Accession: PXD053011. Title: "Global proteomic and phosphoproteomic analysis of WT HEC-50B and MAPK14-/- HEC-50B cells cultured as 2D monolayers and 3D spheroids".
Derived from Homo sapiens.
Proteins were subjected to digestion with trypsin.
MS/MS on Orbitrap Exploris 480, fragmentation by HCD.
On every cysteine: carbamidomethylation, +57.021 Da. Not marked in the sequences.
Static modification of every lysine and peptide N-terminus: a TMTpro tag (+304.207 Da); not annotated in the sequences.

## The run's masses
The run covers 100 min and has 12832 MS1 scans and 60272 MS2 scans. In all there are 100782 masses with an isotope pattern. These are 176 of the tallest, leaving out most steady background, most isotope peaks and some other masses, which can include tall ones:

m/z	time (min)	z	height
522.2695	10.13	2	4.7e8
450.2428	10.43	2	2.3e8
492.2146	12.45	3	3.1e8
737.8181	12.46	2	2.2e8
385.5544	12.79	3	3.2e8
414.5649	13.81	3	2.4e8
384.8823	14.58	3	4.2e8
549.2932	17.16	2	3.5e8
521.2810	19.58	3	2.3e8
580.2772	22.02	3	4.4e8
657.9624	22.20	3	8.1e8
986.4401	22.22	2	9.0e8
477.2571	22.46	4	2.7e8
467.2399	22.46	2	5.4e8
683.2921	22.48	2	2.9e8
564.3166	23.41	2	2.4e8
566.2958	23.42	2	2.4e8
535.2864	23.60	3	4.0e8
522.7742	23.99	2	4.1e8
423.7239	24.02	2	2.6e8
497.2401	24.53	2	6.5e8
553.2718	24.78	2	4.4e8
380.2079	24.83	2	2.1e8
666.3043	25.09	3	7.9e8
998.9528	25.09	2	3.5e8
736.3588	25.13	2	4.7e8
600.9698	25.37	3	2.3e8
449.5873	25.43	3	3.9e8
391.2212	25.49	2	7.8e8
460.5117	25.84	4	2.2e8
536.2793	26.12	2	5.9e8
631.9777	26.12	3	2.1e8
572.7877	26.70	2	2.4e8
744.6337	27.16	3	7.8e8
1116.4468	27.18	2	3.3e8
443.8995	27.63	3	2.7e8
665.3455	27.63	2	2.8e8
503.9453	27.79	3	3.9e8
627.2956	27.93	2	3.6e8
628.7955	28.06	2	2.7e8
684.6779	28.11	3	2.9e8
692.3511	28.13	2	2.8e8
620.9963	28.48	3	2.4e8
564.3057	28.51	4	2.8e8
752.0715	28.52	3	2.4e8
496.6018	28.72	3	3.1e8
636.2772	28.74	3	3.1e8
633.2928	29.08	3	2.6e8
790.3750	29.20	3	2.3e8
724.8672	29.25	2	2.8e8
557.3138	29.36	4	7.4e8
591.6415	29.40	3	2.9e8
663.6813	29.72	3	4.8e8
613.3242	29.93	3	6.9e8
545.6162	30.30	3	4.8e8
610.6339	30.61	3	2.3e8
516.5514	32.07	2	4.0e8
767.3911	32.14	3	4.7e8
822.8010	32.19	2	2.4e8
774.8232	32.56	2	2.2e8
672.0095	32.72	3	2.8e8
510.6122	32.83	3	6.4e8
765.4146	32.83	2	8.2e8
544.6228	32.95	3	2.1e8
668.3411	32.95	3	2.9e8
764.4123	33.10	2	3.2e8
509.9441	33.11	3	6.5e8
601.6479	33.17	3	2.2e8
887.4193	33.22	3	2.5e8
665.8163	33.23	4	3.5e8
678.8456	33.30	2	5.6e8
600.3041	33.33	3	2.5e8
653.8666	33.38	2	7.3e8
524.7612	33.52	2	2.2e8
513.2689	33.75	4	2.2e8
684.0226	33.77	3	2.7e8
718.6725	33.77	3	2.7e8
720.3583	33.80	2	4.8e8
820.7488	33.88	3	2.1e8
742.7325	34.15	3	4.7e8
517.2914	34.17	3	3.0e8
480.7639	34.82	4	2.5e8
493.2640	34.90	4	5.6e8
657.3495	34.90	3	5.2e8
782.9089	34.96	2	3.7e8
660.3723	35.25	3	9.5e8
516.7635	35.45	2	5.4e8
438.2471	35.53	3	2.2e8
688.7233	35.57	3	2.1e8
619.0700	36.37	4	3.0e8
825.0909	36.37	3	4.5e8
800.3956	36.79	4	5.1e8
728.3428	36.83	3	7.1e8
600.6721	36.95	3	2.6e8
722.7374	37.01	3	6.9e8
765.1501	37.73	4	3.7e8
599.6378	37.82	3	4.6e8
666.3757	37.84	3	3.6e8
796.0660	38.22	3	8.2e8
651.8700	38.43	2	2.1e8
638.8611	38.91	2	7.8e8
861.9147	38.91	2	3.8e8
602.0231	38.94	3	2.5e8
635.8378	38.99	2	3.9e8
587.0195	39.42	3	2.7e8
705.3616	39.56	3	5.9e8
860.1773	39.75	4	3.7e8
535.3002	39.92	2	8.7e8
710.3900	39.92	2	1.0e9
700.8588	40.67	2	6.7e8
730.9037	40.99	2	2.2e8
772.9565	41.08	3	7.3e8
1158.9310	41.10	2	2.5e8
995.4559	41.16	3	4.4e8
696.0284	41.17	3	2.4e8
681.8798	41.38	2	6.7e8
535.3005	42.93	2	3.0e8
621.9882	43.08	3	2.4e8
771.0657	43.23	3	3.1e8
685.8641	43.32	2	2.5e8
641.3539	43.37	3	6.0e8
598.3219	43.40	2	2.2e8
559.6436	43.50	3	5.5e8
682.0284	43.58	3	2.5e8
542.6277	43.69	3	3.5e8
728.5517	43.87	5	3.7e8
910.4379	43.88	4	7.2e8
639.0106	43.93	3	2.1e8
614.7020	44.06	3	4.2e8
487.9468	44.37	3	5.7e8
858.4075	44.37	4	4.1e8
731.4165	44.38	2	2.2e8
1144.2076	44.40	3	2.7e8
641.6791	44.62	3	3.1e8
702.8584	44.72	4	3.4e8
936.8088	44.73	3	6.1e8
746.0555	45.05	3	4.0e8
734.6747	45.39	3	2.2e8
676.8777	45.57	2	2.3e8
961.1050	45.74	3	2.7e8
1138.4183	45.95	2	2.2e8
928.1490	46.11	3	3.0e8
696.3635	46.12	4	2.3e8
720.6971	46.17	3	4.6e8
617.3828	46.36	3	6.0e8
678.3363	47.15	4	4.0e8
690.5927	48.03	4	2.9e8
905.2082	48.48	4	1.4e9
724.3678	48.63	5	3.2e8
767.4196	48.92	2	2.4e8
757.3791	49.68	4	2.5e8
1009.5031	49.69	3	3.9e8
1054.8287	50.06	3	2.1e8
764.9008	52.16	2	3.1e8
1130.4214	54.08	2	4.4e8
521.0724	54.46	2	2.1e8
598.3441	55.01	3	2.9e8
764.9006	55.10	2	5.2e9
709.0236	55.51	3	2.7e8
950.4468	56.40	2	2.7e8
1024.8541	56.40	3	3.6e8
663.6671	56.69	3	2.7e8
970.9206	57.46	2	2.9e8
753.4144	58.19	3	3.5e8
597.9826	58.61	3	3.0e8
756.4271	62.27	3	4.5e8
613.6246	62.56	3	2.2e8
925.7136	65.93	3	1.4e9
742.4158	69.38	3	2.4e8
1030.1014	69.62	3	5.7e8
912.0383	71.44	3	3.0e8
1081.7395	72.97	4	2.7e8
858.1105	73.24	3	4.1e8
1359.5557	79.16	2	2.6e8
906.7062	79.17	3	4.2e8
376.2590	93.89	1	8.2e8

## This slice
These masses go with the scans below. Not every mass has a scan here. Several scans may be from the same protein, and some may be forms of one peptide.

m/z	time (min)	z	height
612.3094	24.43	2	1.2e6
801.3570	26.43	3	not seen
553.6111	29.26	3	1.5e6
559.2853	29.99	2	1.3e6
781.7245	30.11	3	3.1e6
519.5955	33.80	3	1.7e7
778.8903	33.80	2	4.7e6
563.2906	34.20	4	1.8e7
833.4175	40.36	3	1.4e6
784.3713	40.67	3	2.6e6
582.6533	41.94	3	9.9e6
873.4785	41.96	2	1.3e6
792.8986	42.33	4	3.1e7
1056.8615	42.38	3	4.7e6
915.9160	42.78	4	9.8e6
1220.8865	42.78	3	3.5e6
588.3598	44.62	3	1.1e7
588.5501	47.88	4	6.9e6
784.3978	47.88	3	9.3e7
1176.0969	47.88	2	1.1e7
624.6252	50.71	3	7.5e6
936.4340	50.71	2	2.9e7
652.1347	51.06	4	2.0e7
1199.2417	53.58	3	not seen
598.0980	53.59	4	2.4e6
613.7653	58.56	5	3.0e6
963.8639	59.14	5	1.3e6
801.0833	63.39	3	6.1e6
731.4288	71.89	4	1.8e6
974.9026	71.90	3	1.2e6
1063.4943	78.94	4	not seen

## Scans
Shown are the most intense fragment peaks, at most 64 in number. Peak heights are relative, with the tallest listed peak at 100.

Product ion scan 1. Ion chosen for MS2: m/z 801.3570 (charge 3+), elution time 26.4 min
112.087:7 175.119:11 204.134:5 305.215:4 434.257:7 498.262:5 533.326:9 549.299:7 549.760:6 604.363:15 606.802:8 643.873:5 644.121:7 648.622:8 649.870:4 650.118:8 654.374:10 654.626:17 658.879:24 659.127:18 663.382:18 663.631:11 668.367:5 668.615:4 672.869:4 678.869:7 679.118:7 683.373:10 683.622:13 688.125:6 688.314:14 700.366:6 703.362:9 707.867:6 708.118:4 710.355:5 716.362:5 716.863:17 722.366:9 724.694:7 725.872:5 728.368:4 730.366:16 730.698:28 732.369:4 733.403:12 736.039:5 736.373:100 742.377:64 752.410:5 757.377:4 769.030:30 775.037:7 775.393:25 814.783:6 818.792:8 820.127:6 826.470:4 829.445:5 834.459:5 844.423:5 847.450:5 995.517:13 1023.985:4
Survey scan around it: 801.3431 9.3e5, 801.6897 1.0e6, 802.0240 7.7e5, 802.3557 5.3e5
Putative peptide: no reliable match

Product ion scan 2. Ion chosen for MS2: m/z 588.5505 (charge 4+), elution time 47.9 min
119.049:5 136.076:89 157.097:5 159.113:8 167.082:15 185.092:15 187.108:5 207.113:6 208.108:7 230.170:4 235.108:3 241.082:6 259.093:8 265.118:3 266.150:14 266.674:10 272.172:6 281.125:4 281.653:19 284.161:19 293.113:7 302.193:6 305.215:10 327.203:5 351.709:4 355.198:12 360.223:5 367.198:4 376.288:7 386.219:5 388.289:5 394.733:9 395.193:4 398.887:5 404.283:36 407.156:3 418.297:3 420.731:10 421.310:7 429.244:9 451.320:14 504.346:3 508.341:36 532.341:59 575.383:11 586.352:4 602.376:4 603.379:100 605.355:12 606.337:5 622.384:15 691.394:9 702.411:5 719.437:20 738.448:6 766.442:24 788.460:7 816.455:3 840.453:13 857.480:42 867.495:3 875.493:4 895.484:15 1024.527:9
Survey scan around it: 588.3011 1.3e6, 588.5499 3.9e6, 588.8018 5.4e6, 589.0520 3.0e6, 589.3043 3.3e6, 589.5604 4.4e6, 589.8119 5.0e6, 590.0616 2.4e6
Putative peptide: VQAYEEPSVASS[Phospho]PNGK
ID confidence: 0.95
Next best: -
Peaks accounted for:
| m/z | ion |
|---|---|
| 451.320 | y1 |
| 508.341 | y2 |
| 622.384 | y3 |
| 719.437 | y4 |
| 360.223 | y4^2 |
| 404.283 | b1 |
| 532.341 | b2 |
| 603.379 | b3 |
| 766.442 | b4 |
| 895.484 | b5 |
| 1024.527 | b6 |
| 605.355 | y3-17 |
| 702.411 | y4-17 |
| 351.709 | y4-17^2 |
| 788.460 | y5-98 |
| 394.733 | y5-98^2 |
| 875.493 | y6-98 |
| 586.352 | b3-17 |
| 376.288 | a1 |
| 504.346 | a2 |
| 575.383 | a3 |
| 738.448 | a4 |
| 867.495 | a5 |
| 157.097 | PS-28 internal |
| 159.113 | SV-28 internal |
| 167.082 | PS-18 internal |
| 185.092 | PS internal |
| 187.108 | SV internal |
| 207.113 | AY-28 internal |
| 235.108 | AY internal |
| 241.082 | EE-18 internal |
| 259.093 | EE internal |
| 265.118 | YE-28 internal |
| 266.150 | PSV-18 internal |
| 284.161 | PSV internal |
| 293.113 | YE internal |
| 355.198 | PSVA internal |
| 136.076 | imm. Y |
| 305.215 | intact tag |

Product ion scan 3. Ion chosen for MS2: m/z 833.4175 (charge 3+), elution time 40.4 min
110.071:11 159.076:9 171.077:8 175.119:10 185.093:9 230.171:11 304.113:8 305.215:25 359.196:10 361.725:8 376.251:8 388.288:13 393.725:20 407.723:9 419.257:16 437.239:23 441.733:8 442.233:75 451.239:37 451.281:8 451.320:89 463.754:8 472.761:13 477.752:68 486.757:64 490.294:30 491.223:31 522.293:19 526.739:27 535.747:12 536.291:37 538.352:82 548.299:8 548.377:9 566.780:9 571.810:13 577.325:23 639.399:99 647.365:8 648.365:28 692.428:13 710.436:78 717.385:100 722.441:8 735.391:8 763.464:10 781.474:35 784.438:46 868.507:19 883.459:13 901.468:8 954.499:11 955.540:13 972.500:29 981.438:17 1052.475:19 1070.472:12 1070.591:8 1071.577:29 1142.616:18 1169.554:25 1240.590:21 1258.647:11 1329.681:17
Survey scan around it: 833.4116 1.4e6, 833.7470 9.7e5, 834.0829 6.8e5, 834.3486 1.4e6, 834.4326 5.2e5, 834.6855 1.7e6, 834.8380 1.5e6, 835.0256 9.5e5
Putative peptide: NASAS[Phospho]PSAVASTDSSAATSK
ID confidence: 0.99
Next best: -
Peaks accounted for:
| m/z | ion |
|---|---|
| 451.320 | y1 |
| 538.352 | y2 |
| 639.399 | y3 |
| 710.436 | y4 |
| 781.474 | y5 |
| 868.507 | y6 |
| 955.540 | y7 |
| 1258.647 | y10 |
| 1329.681 | y11 |
| 419.257 | b1 |
| 490.294 | b2 |
| 577.325 | b3 |
| 648.365 | b4 |
| 1169.554 | b9 |
| 1240.590 | b10 |
| 692.428 | y4-18 |
| 763.464 | y5-18 |
| 717.385 | b5-98 |
| 901.468 | b7-98 |
| 981.438 | b7-18 |
| 972.500 | b8-98 |
| 1052.475 | b8-18 |
| 1071.577 | b9-98 |
| 1142.616 | b10-98 |
| 159.076 | AS internal |
| 185.093 | PS internal |
| 304.113 | STD internal |
| 305.215 | intact tag |

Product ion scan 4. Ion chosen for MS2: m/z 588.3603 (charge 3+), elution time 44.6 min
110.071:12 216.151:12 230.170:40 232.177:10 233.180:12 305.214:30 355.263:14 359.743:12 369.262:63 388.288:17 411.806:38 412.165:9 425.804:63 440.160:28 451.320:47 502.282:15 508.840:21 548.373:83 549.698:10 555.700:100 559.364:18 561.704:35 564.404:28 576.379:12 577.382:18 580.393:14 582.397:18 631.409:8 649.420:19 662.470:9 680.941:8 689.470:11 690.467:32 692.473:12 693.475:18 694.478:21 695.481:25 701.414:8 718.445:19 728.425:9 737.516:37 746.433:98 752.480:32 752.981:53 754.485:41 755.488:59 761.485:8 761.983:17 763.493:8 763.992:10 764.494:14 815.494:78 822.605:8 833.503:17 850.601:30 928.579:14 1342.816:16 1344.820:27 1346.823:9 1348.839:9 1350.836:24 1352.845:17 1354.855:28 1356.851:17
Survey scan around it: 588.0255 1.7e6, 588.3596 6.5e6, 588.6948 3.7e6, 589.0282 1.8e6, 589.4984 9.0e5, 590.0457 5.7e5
Putative peptide: KIPS[Phospho]TPK
ID confidence: 0.98
Next best: -
Peaks accounted for:
| m/z | ion |
|---|---|
| 451.320 | y1 |
| 548.373 | y2 |
| 649.420 | y3 |
| 737.516 | b1 |
| 369.262 | b1^2 |
| 850.601 | b2 |
| 425.804 | b2^2 |
| 631.409 | y3-18 |
| 718.445 | y4-98 |
| 815.494 | y5-98 |
| 928.579 | y6-98 |
| 508.840 | b4-98^2 |
| 559.364 | b5-98^2 |
| 822.605 | a2 |
| 555.700 | p-98^3 |
| 305.214 | intact tag |

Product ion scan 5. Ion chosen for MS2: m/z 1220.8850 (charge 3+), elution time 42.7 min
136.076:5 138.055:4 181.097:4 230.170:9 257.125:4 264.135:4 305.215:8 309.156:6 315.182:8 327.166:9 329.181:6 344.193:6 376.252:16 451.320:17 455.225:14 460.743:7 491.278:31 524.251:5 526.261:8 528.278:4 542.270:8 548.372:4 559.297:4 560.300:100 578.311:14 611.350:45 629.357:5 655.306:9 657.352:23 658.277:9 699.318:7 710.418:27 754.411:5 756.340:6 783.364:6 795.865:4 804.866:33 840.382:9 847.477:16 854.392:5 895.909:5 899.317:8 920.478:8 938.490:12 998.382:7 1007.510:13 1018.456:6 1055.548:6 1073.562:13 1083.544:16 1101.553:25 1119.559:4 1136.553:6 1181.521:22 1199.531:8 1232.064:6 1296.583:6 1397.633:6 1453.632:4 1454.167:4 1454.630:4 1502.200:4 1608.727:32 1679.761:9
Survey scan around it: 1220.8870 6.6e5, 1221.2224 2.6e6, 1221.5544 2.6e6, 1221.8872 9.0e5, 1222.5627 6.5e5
Putative peptide: ADS[Phospho]PPPSYPTQQAEQAPNTCECHVCK
ID confidence: 0.99
Next best: -
Peaks accounted for:
| m/z | ion |
|---|---|
| 451.320 | y1 |
| 611.350 | y2 |
| 710.418 | y3 |
| 847.477 | y4 |
| 1007.510 | y5 |
| 1136.553 | y6 |
| 699.318 | y8^2 |
| 756.340 | y9^2 |
| 1608.727 | y10 |
| 804.866 | y10^2 |
| 1679.761 | y11 |
| 840.382 | y11^2 |
| 1502.200 | y23^2 |
| 376.252 | b1 |
| 491.278 | b2 |
| 658.277 | b3 |
| 1199.531 | b8 |
| 1296.583 | b9 |
| 1397.633 | b10 |
| 795.865 | y10-18^2 |
| 895.909 | y12-17^2 |
| 560.300 | b3-98 |
| 657.352 | b4-98 |
| 754.411 | b5-98 |
| 938.490 | b7-98 |
| 1018.456 | b7-18 |
| 1101.553 | b8-98 |
| 1181.521 | b8-18 |
| 257.125 | QQ internal |
| 309.156 | PTQ-18 internal |
| 327.166 | PTQ internal |
| 455.225 | PTQQ internal |
| 526.261 | PTQQA internal |
| 655.306 | PTQQAE internal |
| 136.076 | imm. Y |
| 305.215 | intact tag |

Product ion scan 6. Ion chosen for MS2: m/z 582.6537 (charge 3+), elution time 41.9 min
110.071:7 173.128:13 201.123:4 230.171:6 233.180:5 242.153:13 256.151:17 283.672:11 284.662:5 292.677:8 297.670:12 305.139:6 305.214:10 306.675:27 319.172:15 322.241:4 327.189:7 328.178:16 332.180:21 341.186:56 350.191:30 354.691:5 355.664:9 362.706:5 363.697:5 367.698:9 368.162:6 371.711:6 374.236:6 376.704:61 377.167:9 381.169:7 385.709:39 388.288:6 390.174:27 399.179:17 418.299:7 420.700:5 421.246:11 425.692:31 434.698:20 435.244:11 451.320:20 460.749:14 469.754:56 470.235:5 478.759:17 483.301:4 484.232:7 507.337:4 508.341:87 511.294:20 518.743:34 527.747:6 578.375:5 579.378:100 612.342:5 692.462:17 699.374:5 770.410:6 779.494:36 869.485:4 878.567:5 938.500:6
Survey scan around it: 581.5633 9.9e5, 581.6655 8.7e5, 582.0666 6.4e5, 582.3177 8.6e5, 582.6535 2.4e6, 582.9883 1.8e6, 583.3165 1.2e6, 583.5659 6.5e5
Putative peptide: S[Phospho]HTSAVSIAGK
ID confidence: 0.99
Next best: -
Peaks accounted for:
| m/z | ion |
|---|---|
| 451.320 | y1 |
| 508.341 | y2 |
| 579.378 | y3 |
| 692.462 | y4 |
| 779.494 | y5 |
| 878.567 | y6 |
| 305.139 | b2^2 |
| 355.664 | b3^2 |
| 399.179 | b4^2 |
| 434.698 | b5^2 |
| 484.232 | b6^2 |
| 527.747 | b7^2 |
| 511.294 | b2-98 |
| 256.151 | b2-98^2 |
| 612.342 | b3-98 |
| 306.675 | b3-98^2 |
| 699.374 | b4-98 |
| 350.191 | b4-98^2 |
| 390.174 | b4-18^2 |
| 770.410 | b5-98 |
| 385.709 | b5-98^2 |
| 425.692 | b5-18^2 |
| 869.485 | b6-98 |
| 435.244 | b6-98^2 |
| 478.759 | b7-98^2 |
| 518.743 | b7-18^2 |
| 173.128 | SI-28 internal |
| 201.123 | SI internal |
| 110.071 | imm. H |
| 305.214 | intact tag |

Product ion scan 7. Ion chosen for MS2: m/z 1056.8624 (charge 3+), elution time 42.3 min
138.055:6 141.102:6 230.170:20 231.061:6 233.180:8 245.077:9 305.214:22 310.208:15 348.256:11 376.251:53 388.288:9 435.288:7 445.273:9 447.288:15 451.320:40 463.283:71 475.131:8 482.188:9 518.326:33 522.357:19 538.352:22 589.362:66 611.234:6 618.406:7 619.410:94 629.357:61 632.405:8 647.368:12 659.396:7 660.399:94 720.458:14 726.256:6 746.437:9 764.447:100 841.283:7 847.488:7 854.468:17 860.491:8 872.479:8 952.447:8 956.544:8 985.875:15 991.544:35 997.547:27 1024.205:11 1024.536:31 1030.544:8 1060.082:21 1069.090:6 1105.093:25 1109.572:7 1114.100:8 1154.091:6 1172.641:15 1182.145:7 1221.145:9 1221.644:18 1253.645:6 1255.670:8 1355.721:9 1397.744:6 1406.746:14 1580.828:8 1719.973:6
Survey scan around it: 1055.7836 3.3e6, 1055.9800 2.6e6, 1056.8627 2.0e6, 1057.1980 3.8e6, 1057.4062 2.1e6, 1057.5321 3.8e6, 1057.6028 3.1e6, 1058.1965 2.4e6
Putative peptide: ASPS[Phospho]PQPSSQPLQIHRQT[Phospho]PESK
ID confidence: 0.90
Next best: -
Peaks accounted for:
| m/z | ion |
|---|---|
| 451.320 | y1 |
| 538.352 | y2 |
| 764.447 | y4 |
| 376.251 | b1 |
| 463.283 | b2 |
| 952.447 | b6 |
| 746.437 | y4-18 |
| 847.488 | y5-98 |
| 1719.973 | y12-98 |
| 860.491 | y12-98^2 |
| 1060.082 | y16-98^2 |
| 1172.641 | y18-98^2 |
| 445.273 | b2-18 |
| 629.357 | b4-98 |
| 854.468 | b6-98 |
| 1253.645 | b10-98 |
| 1154.091 | b18-98^2 |
| 348.256 | a1 |
| 435.288 | a2 |
| 1024.205 | p-98^3 |
| 305.214 | intact tag |
| 1024.536 | p-98^3 M+1 |

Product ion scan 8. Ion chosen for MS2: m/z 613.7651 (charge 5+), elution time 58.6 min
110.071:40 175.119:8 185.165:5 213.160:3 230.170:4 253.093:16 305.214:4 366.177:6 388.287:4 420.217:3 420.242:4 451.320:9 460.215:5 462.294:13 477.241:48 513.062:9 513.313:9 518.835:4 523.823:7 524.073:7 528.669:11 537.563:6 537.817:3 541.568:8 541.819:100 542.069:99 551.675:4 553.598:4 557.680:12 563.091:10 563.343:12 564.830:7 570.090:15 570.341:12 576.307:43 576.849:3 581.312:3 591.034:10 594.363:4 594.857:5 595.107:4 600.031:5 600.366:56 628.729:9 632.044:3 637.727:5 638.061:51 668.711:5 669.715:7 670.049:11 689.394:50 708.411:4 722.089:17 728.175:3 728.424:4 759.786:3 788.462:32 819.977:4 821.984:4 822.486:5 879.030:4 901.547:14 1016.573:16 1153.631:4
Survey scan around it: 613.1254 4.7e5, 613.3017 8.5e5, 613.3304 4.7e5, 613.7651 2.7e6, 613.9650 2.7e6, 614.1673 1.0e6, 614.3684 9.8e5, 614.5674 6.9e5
Putative peptide: DAKLDKSQIHDIVLVGGSTR
ID confidence: 0.99
Next best: -
Peaks accounted for:
| m/z | ion |
|---|---|
| 175.119 | y1 |
| 420.217 | y4 |
| 477.241 | y5 |
| 576.307 | y6 |
| 689.394 | y7 |
| 788.462 | y8 |
| 901.547 | y9 |
| 1016.573 | y10 |
| 1153.631 | y11 |
| 420.242 | b1 |
| 462.294 | b3^2 |
| 518.835 | b4^2 |
| 528.669 | b6^3 |
| 557.680 | b7^3 |
| 600.366 | b8^3 |
| 638.061 | b9^3 |
| 722.089 | b11^3 |
| 759.786 | b12^3 |
| 460.215 | y5-17 |
| 185.165 | IV-28 internal |
| 213.160 | IV internal |
| 253.093 | HD internal |
| 366.177 | IHD internal |
| 110.071 | imm. H |
| 305.214 | intact tag |

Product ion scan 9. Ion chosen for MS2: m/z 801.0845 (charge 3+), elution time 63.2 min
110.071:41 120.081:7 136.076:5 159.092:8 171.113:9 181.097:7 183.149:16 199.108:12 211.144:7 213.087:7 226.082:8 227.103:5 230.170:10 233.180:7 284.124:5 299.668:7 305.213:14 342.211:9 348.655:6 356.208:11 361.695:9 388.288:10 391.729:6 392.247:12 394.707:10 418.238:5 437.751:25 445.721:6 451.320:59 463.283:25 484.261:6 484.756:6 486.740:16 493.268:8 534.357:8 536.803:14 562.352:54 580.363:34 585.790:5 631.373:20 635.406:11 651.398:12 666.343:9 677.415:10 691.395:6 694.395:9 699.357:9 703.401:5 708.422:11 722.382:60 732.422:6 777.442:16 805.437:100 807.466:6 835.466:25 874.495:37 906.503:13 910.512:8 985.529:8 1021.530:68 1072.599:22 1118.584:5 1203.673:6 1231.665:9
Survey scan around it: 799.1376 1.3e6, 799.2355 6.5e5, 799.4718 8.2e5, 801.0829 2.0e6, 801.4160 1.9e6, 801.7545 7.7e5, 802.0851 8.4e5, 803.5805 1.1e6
Putative peptide: SAVCIADPLPTPS[Phospho]QEK
ID confidence: 0.99
Next best: -
Peaks accounted for:
| m/z | ion |
|---|---|
| 451.320 | y1 |
| 580.363 | y2 |
| 708.422 | y3 |
| 486.740 | y5^2 |
| 585.790 | y7^2 |
| 392.247 | b1 |
| 463.283 | b2 |
| 562.352 | b3 |
| 722.382 | b4 |
| 835.466 | b5 |
| 906.503 | b6 |
| 1021.530 | b7 |
| 1118.584 | b8 |
| 1231.665 | b9 |
| 691.395 | y3-17 |
| 777.442 | y4-98 |
| 874.495 | y5-98 |
| 437.751 | y5-98^2 |
| 1072.599 | y7-98 |
| 536.803 | y7-98^2 |
| 534.357 | a3 |
| 807.466 | a5 |
| 1203.673 | a9 |
| 171.113 | AV internal |
| 181.097 | PT-18 internal |
| 183.149 | PL-28 internal |
| 199.108 | PT internal |
| 211.144 | PL internal |
| 213.087 | DP internal |
| 284.124 | ADP internal |
| 305.213 | intact tag |

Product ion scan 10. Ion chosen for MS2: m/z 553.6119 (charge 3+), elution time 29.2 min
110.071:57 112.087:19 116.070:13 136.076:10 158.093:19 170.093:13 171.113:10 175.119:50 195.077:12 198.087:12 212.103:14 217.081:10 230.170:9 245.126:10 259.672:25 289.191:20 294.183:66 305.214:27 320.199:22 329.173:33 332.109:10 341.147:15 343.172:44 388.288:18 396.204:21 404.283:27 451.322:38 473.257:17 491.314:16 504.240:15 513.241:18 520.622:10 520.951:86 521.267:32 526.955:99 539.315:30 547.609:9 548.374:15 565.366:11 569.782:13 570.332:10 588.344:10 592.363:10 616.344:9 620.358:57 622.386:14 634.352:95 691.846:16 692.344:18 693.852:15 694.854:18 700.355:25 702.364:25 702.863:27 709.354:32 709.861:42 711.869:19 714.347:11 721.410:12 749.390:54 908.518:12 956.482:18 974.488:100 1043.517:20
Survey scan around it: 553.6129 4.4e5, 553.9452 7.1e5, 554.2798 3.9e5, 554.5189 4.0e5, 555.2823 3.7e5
Putative peptide: GRS[Phospho]PQDLASTSR
ID confidence: 0.99
Next best: -
Peaks accounted for:
| m/z | ion |
|---|---|
| 175.119 | y1 |
| 521.267 | y5 |
| 634.352 | y6 |
| 974.488 | y9 |
| 259.672 | b2^2 |
| 343.172 | b3^2 |
| 513.241 | b6^2 |
| 569.782 | b7^2 |
| 158.093 | y1-17 |
| 245.126 | y2-17 |
| 504.240 | y5-17 |
| 616.344 | y6-18 |
| 956.482 | y9-18 |
| 1043.517 | y10-98 |
| 294.183 | b3-98^2 |
| 520.951 | p-98^3 |
| 547.609 | p-18^3 |
| 341.147 | PQD internal |
| 112.087 | imm. R-17 |
| 305.214 | intact tag |

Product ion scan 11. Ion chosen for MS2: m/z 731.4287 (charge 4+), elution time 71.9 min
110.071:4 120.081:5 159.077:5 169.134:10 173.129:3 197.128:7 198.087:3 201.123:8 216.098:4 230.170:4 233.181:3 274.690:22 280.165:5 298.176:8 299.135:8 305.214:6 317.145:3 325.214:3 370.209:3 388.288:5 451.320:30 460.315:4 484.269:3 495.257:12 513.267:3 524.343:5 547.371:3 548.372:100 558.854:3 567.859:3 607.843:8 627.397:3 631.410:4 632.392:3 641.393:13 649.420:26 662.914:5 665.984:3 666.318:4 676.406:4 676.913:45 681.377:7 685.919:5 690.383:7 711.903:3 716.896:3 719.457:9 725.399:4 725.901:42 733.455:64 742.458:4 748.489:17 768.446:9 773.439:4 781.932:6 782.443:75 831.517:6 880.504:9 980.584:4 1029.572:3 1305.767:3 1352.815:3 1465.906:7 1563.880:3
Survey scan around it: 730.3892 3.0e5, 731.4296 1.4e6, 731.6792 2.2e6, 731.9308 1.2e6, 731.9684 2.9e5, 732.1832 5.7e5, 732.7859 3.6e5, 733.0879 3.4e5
Putative peptide: KLS[Phospho]QSFALPVTGGTVVTPK
ID confidence: 0.98
Next best: -
Peaks accounted for:
| m/z | ion |
|---|---|
| 451.320 | y1 |
| 548.372 | y2 |
| 274.690 | y2^2 |
| 649.420 | y3 |
| 325.214 | y3^2 |
| 748.489 | y4 |
| 690.383 | b6^2 |
| 725.901 | b7^2 |
| 1563.880 | b8 |
| 782.443 | b8^2 |
| 880.504 | b10^2 |
| 631.410 | y3-18 |
| 632.392 | y3-17 |
| 460.315 | b3-98^2 |
| 524.343 | b4-98^2 |
| 567.859 | b5-98^2 |
| 607.843 | b5-18^2 |
| 641.393 | b6-98^2 |
| 681.377 | b6-18^2 |
| 1352.815 | b7-98 |
| 676.913 | b7-98^2 |
| 716.896 | b7-18^2 |
| 1465.906 | b8-98 |
| 733.455 | b8-98^2 |
| 773.439 | b8-18^2 |
| 831.517 | b10-98^2 |
| 1029.572 | b14-18^2 |
| 159.077 | TG internal |
| 169.134 | PV-28 internal |
| 173.129 | VT-28 internal |
| 197.128 | PV internal |
| 198.087 | QS-18 internal |
| 201.123 | VT internal |
| 216.098 | QS internal |
| 280.165 | PVT-18 internal |
| 298.176 | PVT internal |
| 317.145 | TGGT internal |
| 513.267 | PVTGGT internal |
| 120.081 | imm. F |
| 305.214 | intact tag |

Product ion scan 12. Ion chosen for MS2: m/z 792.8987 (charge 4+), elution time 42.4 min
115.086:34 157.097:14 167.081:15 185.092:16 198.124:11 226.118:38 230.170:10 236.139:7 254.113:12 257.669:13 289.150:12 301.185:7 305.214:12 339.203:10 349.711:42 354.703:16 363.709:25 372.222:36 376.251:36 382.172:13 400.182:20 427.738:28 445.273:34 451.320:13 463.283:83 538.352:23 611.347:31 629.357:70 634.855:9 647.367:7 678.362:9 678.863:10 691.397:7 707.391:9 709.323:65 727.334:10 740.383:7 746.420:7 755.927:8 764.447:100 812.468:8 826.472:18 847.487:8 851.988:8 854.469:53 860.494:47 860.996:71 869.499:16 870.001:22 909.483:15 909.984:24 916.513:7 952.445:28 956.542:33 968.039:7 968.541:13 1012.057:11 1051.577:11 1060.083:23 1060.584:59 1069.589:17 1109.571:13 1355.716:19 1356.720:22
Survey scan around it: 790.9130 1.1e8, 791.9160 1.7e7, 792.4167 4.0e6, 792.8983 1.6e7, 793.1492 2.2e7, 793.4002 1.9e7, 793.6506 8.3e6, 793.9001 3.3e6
Same neutral mass as scan 7, in a different charge state and at about the same time. Shared peaks include that scan's b1, b2, b6, y1, y2 and y4.
Putative peptide: ASPS[Phospho]PQPSSQPLQIHRQT[Phospho]PESK
ID confidence: 0.80
Next best: AS[Phospho]PSPQPSSQPLQIHRQT[Phospho]PESK (prob. 0.15)
The peaks do not settle the modification site.
Fragments explained for the first candidate:
| m/z | ion |
|---|---|
| 451.320 | y1 |
| 538.352 | y2 |
| 764.447 | y4 |
| 740.383 | y9^2 |
| 909.483 | y12^2 |
| 376.251 | b1 |
| 463.283 | b2 |
| 727.334 | b4 |
| 952.445 | b6 |
| 847.487 | y5-98 |
| 634.855 | y8-98^2 |
| 691.397 | y9-98^2 |
| 860.494 | y12-98^2 |
| 968.039 | y14-98^2 |
| 1060.083 | y16-98^2 |
| 445.273 | b2-18 |
| 629.357 | b4-98 |
| 709.323 | b4-18 |
| 854.469 | b6-98 |
| 157.097 | SP-28 internal |
| 167.081 | SP-18 internal |
| 185.092 | SP internal |
| 198.124 | PQ-28 internal |
| 226.118 | PQ internal |
| 339.203 | QPL internal |
| 400.182 | QPSS internal |
| 305.214 | intact tag |
| 860.996 | y12-98^2 M+1 |
| 909.984 | y12^2 M+1 |
| 968.541 | y14-98^2 M+1 |

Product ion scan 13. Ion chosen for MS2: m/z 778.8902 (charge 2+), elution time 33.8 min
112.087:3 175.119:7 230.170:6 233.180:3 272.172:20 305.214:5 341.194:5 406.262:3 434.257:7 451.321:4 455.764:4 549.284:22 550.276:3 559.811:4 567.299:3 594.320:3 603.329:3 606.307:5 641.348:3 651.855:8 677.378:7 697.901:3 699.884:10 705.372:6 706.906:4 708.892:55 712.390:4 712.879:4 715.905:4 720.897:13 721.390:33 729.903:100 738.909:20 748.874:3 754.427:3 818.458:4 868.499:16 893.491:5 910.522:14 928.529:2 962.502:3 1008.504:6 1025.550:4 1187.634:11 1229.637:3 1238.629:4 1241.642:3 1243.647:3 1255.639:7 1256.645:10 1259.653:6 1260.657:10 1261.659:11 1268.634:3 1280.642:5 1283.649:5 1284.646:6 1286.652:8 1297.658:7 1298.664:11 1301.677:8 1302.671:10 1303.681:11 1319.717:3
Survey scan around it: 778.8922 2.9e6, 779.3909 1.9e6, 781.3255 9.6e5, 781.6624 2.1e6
Putative peptide: EDGVLGSRS[Phospho]PR
ID confidence: 0.99
Next best: -
Peaks accounted for:
| m/z | ion |
|---|---|
| 175.119 | y1 |
| 272.172 | y2 |
| 1008.504 | y9 |
| 434.257 | b1 |
| 549.284 | b2 |
| 606.307 | b3 |
| 705.372 | b4 |
| 818.458 | b5 |
| 962.502 | b7 |
| 559.811 | b8^2 |
| 341.194 | y3-98 |
| 641.348 | y6-98 |
| 754.427 | y7-98 |
| 910.522 | y9-98 |
| 455.764 | y9-98^2 |
| 1025.550 | y10-98 |
| 1187.634 | b9-98 |
| 594.320 | b9-98^2 |
| 406.262 | a1 |
| 677.378 | a4 |
| 729.903 | p-98^2 |
| 112.087 | imm. R-17 |
| 305.214 | intact tag |

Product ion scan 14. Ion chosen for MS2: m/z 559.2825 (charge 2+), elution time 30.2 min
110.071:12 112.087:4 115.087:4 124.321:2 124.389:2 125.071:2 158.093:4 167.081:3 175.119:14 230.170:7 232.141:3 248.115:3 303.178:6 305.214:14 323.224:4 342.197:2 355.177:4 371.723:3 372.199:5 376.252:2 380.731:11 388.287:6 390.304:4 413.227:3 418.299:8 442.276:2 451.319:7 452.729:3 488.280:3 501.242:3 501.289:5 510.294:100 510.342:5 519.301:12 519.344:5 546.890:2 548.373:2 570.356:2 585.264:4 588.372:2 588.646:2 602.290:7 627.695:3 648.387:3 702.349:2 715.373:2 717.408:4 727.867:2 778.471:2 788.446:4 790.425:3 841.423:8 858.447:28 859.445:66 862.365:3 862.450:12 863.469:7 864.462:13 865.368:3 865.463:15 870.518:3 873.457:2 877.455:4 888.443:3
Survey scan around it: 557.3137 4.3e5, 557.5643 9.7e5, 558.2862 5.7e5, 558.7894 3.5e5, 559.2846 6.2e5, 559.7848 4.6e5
Putative peptide: ITES[Phospho]AGR
ID confidence: 0.99
Next best: -
Peaks accounted for:
| m/z | ion |
|---|---|
| 175.119 | y1 |
| 232.141 | y2 |
| 303.178 | y3 |
| 418.299 | b1 |
| 519.344 | b2 |
| 648.387 | b3 |
| 158.093 | y1-17 |
| 372.199 | y4-98 |
| 501.242 | y5-98 |
| 602.290 | y6-98 |
| 717.408 | b4-98 |
| 788.446 | b5-98 |
| 390.304 | a1 |
| 510.294 | p-98^2 |
| 112.087 | imm. R-17 |
| 305.214 | intact tag |

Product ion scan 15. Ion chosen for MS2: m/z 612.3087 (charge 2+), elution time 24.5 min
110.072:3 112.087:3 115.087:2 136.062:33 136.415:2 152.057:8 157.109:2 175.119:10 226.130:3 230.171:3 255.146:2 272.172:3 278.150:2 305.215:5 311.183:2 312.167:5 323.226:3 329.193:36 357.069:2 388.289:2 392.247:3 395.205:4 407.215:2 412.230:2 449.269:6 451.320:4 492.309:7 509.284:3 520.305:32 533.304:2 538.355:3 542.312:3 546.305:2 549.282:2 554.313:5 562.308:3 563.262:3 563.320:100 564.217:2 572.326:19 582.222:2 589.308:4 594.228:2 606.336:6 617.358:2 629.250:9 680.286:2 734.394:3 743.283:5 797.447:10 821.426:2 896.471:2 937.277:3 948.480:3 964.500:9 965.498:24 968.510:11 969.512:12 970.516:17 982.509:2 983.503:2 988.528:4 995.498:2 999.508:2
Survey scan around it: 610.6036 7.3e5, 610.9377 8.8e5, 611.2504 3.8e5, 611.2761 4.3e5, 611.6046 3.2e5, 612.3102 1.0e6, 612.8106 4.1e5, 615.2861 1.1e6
Putative peptide: SGAPPT[Phospho]PGR
ID confidence: 0.99
Next best: -
Peaks accounted for:
| m/z | ion |
|---|---|
| 175.119 | y1 |
| 329.193 | y3 |
| 392.247 | b1 |
| 449.269 | b2 |
| 520.305 | b3 |
| 617.358 | b4 |
| 157.109 | y1-18 |
| 311.183 | y3-18 |
| 312.167 | y3-17 |
| 412.230 | y4-98 |
| 509.284 | y5-98 |
| 255.146 | y5-98^2 |
| 606.336 | y6-98 |
| 734.394 | y8-98 |
| 797.447 | b6-98 |
| 492.309 | a3 |
| 563.320 | p-98^2 |
| 112.087 | imm. R-17 |
| 305.215 | intact tag |

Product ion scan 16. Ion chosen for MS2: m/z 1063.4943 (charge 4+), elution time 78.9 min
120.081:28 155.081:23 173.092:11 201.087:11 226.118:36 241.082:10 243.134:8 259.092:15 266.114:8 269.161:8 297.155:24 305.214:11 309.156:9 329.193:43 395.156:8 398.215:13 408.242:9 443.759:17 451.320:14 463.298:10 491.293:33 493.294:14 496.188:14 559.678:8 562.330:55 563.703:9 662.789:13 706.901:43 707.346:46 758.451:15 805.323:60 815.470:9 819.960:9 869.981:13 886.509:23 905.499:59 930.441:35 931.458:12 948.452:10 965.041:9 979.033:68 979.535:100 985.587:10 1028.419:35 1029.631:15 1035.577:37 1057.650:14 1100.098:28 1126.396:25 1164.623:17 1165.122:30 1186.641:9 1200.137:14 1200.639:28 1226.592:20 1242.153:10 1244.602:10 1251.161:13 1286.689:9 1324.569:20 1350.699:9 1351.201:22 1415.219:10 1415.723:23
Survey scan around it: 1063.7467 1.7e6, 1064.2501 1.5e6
Putative peptide: WAPVGAVAEARPGATAFLEEATAEEPGAAPGS[Phospho]PPDS[Phospho]PGR
ID confidence: 0.90
Next best: -
Peaks accounted for:
| m/z | ion |
|---|---|
| 329.193 | y3 |
| 496.188 | y4 |
| 805.323 | y7 |
| 1126.396 | y10 |
| 563.703 | y10^2 |
| 491.293 | b1 |
| 562.330 | b2 |
| 758.451 | b4 |
| 815.470 | b5 |
| 886.509 | b6 |
| 985.587 | b7 |
| 706.901 | b11^2 |
| 869.981 | b15^2 |
| 905.499 | b16^2 |
| 979.033 | b17^2 |
| 1035.577 | b18^2 |
| 1100.098 | b19^2 |
| 1164.623 | b20^2 |
| 1200.137 | b21^2 |
| 1350.699 | b24^2 |
| 1415.219 | b25^2 |
| 398.215 | y4-98 |
| 707.346 | y7-98 |
| 1028.419 | y10-98 |
| 1324.569 | y14-98 |
| 662.789 | y14-98^2 |
| 1242.153 | b22-17^2 |
| 463.298 | a1 |
| 155.081 | PG internal |
| 173.092 | AT internal |
| 201.087 | AE internal |
| 226.118 | PGA internal |
| 241.082 | EE-18 internal |
| 243.134 | LE internal |
| 259.092 | EE internal |
| 297.155 | PGAA internal |
| 120.081 | imm. F |
| 305.214 | intact tag |
| 979.535 | b17^2 M+1 |
| 1165.122 | b20^2 M+1 |
| 1200.639 | b21^2 M+1 |
| 1351.201 | b24^2 M+1 |
| 1415.723 | b25^2 M+1 |

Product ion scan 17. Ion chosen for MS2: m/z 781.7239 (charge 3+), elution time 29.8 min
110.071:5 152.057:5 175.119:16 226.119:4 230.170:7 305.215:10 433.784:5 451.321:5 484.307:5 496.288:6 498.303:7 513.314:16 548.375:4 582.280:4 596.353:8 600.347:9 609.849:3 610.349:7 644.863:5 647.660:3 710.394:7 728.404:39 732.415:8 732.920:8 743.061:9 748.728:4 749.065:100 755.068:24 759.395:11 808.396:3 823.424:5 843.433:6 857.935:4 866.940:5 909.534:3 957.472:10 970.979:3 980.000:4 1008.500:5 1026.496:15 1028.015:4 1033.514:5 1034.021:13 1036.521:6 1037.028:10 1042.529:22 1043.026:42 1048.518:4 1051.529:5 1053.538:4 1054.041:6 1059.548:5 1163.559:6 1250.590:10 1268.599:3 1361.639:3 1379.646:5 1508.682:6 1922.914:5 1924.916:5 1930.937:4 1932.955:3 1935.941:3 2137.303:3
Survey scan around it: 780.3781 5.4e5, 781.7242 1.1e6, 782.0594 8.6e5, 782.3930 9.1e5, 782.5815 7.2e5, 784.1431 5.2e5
Putative peptide: KEESHS[Phospho]NDQSPQIR
ID confidence: 0.99
Next best: -
Peaks accounted for:
| m/z | ion |
|---|---|
| 175.119 | y1 |
| 513.314 | y4 |
| 600.347 | y5 |
| 728.404 | y6 |
| 843.433 | y7 |
| 957.472 | y8 |
| 433.784 | b2^2 |
| 498.303 | b3^2 |
| 610.349 | b5^2 |
| 496.288 | y4-17 |
| 710.394 | y6-18 |
| 1026.496 | y9-98 |
| 1163.559 | y10-98 |
| 582.280 | y10-98^2 |
| 1250.590 | y11-98 |
| 1508.682 | y13-98 |
| 644.863 | b6-98^2 |
| 759.395 | b8-98^2 |
| 823.424 | b9-98^2 |
| 866.940 | b10-98^2 |
| 749.065 | p-98^3 |
| 226.119 | PQ internal |
| 110.071 | imm. H |
| 305.215 | intact tag |

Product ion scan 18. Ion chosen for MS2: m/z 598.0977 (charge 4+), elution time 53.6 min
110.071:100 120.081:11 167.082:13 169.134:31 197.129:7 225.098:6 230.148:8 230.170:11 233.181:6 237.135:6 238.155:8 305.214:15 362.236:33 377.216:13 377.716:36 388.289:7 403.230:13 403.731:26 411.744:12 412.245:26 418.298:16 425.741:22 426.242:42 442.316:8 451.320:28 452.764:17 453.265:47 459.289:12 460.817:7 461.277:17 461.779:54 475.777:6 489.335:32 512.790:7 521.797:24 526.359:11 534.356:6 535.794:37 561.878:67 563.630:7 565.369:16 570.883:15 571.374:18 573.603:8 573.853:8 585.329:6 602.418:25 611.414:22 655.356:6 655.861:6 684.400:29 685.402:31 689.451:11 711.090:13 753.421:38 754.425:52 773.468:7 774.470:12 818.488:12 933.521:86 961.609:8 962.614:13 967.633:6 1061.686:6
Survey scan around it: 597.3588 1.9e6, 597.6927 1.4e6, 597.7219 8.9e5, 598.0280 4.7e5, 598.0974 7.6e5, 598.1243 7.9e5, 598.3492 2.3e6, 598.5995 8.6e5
Putative peptide: LAISEDHVAS[Phospho]VKK
ID confidence: 0.99
Next best: -
Peaks accounted for:
| m/z | ion |
|---|---|
| 451.320 | y1 |
| 442.316 | y2^2 |
| 418.298 | b1 |
| 489.335 | b2 |
| 602.418 | b3 |
| 689.451 | b4 |
| 818.488 | b5 |
| 933.521 | b6 |
| 535.794 | b7^2 |
| 585.329 | b8^2 |
| 526.359 | y4-98^2 |
| 561.878 | y5-98^2 |
| 611.414 | y6-98^2 |
| 655.356 | b10-98^2 |
| 573.603 | p-98^4 |
| 110.071 | imm. H |
| 305.214 | intact tag |
| 573.853 | p-98^4 M+1 |
| 655.861 | b10-98^2 M+1 |

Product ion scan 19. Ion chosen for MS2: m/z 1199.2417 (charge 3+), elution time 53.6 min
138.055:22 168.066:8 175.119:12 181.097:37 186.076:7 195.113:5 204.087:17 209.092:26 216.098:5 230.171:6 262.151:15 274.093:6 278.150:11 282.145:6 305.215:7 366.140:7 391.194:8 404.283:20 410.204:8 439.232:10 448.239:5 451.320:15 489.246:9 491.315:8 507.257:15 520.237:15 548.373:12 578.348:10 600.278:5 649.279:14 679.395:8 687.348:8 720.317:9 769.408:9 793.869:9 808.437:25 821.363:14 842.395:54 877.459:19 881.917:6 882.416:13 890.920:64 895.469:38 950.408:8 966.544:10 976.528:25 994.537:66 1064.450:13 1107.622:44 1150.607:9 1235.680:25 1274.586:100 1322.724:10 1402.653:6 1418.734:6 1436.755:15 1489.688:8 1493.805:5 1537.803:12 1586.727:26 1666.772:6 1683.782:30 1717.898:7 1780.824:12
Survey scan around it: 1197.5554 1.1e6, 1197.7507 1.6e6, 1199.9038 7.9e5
Putative peptide: VSSTESVIQSNTPT[Phospho]PPPSQPLNETAEEESR
ID confidence: 0.98
Next best: -
Peaks accounted for:
| m/z | ion |
|---|---|
| 175.119 | y1 |
| 262.151 | y2 |
| 391.194 | y3 |
| 520.237 | y4 |
| 649.279 | y5 |
| 720.317 | y6 |
| 821.363 | y7 |
| 950.408 | y8 |
| 1064.450 | y9 |
| 1274.586 | y11 |
| 1402.653 | y12 |
| 1489.688 | y13 |
| 1586.727 | y14 |
| 793.869 | y14^2 |
| 1683.782 | y15 |
| 842.395 | y15^2 |
| 1780.824 | y16 |
| 890.920 | y16^2 |
| 404.283 | b1 |
| 491.315 | b2 |
| 578.348 | b3 |
| 679.395 | b4 |
| 808.437 | b5 |
| 895.469 | b6 |
| 994.537 | b7 |
| 1107.622 | b8 |
| 1235.680 | b9 |
| 1322.724 | b10 |
| 1436.755 | b11 |
| 1537.803 | b12 |
| 881.917 | y16-18^2 |
| 882.416 | y16-17^2 |
| 877.459 | b6-18 |
| 976.528 | b7-18 |
| 1418.734 | b11-18 |
| 1717.898 | b14-98 |
| 966.544 | a7 |
| 195.113 | PP internal |
| 216.098 | QS internal |
| 282.145 | PPS internal |
| 410.204 | PPSQ internal |
| 507.257 | PPPSQ internal |
| 305.215 | intact tag |

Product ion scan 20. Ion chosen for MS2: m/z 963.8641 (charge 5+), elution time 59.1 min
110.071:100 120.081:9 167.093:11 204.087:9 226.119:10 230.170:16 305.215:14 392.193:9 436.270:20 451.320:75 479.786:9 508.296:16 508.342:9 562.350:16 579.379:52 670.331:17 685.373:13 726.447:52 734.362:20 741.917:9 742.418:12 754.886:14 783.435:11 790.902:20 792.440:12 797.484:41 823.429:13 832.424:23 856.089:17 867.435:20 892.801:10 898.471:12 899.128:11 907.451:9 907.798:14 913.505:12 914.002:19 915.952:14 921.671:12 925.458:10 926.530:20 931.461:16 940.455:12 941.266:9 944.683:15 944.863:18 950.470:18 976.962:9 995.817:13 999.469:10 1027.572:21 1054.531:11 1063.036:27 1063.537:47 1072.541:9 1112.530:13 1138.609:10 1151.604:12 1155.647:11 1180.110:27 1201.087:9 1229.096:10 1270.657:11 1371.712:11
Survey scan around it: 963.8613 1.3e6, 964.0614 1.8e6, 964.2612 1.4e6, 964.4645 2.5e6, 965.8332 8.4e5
Putative peptide: VERLS[Phospho]SGPEQITLEASSTEGHPGAPS[Phospho]PQHTDQTEAFQK
ID confidence: 0.85
Next best: VERLSS[Phospho]GPEQITLEASSTEGHPGAPS[Phospho]PQHTDQTEAFQK (prob. 0.10)
The peaks do not settle the modification site.
Fragments explained for the first candidate:
| m/z | ion |
|---|---|
| 451.320 | y1 |
| 579.379 | y2 |
| 726.447 | y3 |
| 797.484 | y4 |
| 926.530 | y5 |
| 1027.572 | y6 |
| 1270.657 | y8 |
| 1371.712 | y9 |
| 754.886 | y10^2 |
| 867.435 | y12^2 |
| 999.469 | y14^2 |
| 670.331 | b9^2 |
| 734.362 | b10^2 |
| 790.902 | b11^2 |
| 562.350 | y2-17 |
| 1138.609 | y7-17 |
| 950.470 | y14-98^2 |
| 1063.036 | y17-98^2 |
| 436.270 | b5-98^2 |
| 479.786 | b6-98^2 |
| 508.296 | b7-98^2 |
| 685.373 | b10-98^2 |
| 741.917 | b11-98^2 |
| 792.440 | b12-98^2 |
| 832.424 | b12-18^2 |
| 913.505 | b14-98^2 |
| 226.119 | PQ internal |
| 110.071 | imm. H |
| 120.081 | imm. F |
| 305.215 | intact tag |
| 742.418 | b11-98^2 M+1 |
| 914.002 | b14-98^2 M+1 |
| 1063.537 | y17-98^2 M+1 |

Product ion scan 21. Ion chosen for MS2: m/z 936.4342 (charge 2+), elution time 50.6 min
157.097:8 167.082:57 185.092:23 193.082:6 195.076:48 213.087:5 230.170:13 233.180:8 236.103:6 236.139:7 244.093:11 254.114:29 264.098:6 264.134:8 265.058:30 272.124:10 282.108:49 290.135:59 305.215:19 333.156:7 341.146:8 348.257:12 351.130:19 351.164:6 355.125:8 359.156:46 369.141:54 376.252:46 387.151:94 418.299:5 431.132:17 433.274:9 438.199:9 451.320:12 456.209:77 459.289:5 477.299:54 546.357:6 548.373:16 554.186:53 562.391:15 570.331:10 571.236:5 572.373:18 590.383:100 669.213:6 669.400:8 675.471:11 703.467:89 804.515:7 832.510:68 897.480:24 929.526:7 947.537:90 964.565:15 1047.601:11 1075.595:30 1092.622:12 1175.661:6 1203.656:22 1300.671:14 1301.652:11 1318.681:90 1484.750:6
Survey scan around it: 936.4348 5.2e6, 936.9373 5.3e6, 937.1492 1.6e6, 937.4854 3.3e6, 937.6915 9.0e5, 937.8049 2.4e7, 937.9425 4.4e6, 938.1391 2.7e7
Putative peptide: ATLLEDQQDPS[Phospho]PSS
ID confidence: 0.99
Next best: -
Peaks accounted for:
| m/z | ion |
|---|---|
| 193.082 | y2 |
| 290.135 | y3 |
| 554.186 | y5 |
| 669.213 | y6 |
| 376.252 | b1 |
| 477.299 | b2 |
| 590.383 | b3 |
| 703.467 | b4 |
| 832.510 | b5 |
| 947.537 | b6 |
| 1075.595 | b7 |
| 1203.656 | b8 |
| 1318.681 | b9 |
| 272.124 | y3-18 |
| 359.156 | y4-98 |
| 456.209 | y5-98 |
| 571.236 | y6-98 |
| 459.289 | b2-18 |
| 572.373 | b3-18 |
| 929.526 | b6-18 |
| 1300.671 | b9-18 |
| 1301.652 | b9-17 |
| 1484.750 | b11-98 |
| 348.257 | a1 |
| 562.391 | a3 |
| 675.471 | a4 |
| 804.515 | a5 |
| 1047.601 | a7 |
| 1175.661 | a8 |
| 157.097 | PS-28 internal |
| 167.082 | PS-18 internal |
| 185.092 | PS internal |
| 213.087 | DP internal |
| 244.093 | DQ internal |
| 265.058 | PS[Phospho] internal |
| 341.146 | QDP internal |
| 305.215 | intact tag |

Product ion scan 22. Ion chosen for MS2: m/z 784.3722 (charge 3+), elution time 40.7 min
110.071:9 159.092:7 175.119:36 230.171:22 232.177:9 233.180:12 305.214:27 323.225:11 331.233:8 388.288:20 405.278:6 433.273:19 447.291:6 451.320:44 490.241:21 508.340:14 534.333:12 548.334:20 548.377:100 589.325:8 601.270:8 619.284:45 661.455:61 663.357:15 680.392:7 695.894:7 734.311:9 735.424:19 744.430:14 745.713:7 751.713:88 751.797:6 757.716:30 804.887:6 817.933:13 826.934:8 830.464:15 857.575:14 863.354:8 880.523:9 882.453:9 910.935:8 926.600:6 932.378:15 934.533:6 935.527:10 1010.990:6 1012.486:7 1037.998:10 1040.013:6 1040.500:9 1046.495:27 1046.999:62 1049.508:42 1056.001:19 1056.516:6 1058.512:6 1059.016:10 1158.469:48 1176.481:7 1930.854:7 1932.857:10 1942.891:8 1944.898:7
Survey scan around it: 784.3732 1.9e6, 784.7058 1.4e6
Putative peptide: QTEKPES[Phospho]EDEWER
ID confidence: 0.99
Next best: -
Peaks accounted for:
| m/z | ion |
|---|---|
| 175.119 | y1 |
| 490.241 | y3 |
| 619.284 | y4 |
| 734.311 | y5 |
| 863.354 | y6 |
| 433.273 | b1 |
| 663.357 | b3 |
| 548.334 | b4^2 |
| 601.270 | y4-18 |
| 932.378 | y7-98 |
| 1158.469 | y9-98 |
| 910.935 | y12-98^2 |
| 695.894 | b7-98^2 |
| 817.933 | b9-98^2 |
| 882.453 | b10-98^2 |
| 1040.013 | b12-98^2 |
| 405.278 | a1 |
| 751.713 | p-98^3 |
| 159.092 | imm. W |
| 305.214 | intact tag |

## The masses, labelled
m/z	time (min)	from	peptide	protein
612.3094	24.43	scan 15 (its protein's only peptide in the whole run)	SGAPPT[Phospho]PGR	CDIP1 (rests on one peptide)
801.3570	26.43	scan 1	unlabelled	-
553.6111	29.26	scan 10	GRS[Phospho]PQDLASTSR	CBX8
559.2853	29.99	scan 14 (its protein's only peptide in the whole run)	ITES[Phospho]AGR	TMCO1 (rests on one peptide)
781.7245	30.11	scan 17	KEESHS[Phospho]NDQSPQIR	EML4
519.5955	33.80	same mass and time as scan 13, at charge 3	EDGVLGSRS[Phospho]PR	FAM193A
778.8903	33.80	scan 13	EDGVLGSRS[Phospho]PR	FAM193A
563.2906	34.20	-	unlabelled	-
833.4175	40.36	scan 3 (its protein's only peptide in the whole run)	NASAS[Phospho]PSAVASTDSSAATSK	GATA5 (rests on one peptide)
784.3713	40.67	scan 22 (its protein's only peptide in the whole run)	QTEKPES[Phospho]EDEWER	DHX16 (rests on one peptide)
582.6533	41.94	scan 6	S[Phospho]HTSAVSIAGK	EML4
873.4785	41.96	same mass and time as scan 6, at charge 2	S[Phospho]HTSAVSIAGK	EML4
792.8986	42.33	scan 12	ASPS[Phospho]PQPSSQPLQIHRQT[Phospho]PESK (site uncertain)	EML4
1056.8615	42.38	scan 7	ASPS[Phospho]PQPSSQPLQIHRQT[Phospho]PESK	EML4
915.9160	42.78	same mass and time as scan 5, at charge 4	ADS[Phospho]PPPSYPTQQAEQAPNTCECHVCK	FAM193A
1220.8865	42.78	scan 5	ADS[Phospho]PPPSYPTQQAEQAPNTCECHVCK	FAM193A
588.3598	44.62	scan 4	KIPS[Phospho]TPK	EML4
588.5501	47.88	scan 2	VQAYEEPSVASS[Phospho]PNGK	POP1
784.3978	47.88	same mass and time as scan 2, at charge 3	VQAYEEPSVASS[Phospho]PNGK	POP1
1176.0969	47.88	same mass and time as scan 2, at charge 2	VQAYEEPSVASS[Phospho]PNGK	POP1
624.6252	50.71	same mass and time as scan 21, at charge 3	ATLLEDQQDPS[Phospho]PSS	EML4
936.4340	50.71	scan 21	ATLLEDQQDPS[Phospho]PSS	EML4
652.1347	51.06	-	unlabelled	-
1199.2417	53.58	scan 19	VSSTESVIQSNTPT[Phospho]PPPSQPLNETAEEESR	EML4
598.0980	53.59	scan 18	LAISEDHVAS[Phospho]VKK	EML4
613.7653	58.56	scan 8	DAKLDKSQIHDIVLVGGSTR	HSPA8
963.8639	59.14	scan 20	VERLS[Phospho]SGPEQITLEASSTEGHPGAPS[Phospho]PQHTDQTEAFQK (site uncertain)	PDXDC1
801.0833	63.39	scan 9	SAVCIADPLPTPS[Phospho]QEK	POP1
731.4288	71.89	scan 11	KLS[Phospho]QSFALPVTGGTVVTPK	RUNDC1
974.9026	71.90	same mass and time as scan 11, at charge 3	KLS[Phospho]QSFALPVTGGTVVTPK	RUNDC1
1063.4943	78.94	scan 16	WAPVGAVAEARPGATAFLEEATAEEPGAAPGS[Phospho]PPDS[Phospho]PGR	RUNDC1

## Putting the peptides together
- Scans 2 and 9: 2 peptides of Ribonucleases P/MRP protein subunit POP1 (POP1, Q99575). These scans cover residues 355-370 and 719-734 of its 1024 residues.
- Scans 4, 6, 7, 12, 17, 18, 19 and 21: 7 peptides of Echinoderm microtubule-associated protein-like 4 (EML4, Q9HC35). These scans cover residues 52-64, 94-104, 129-164, 197-203, 886-915 and 968-981 of its 981 residues.
- Scans 5 and 13: 2 peptides of Protein FAM193A (FAM193A, P78312). These scans cover residues 375-385 and 391-416 of its 1265 residues.
- Scans 11 and 16: 2 peptides of RUN domain-containing protein 1 (RUNDC1, Q96C34). These scans cover residues 40-78 and 495-513 of its 613 residues.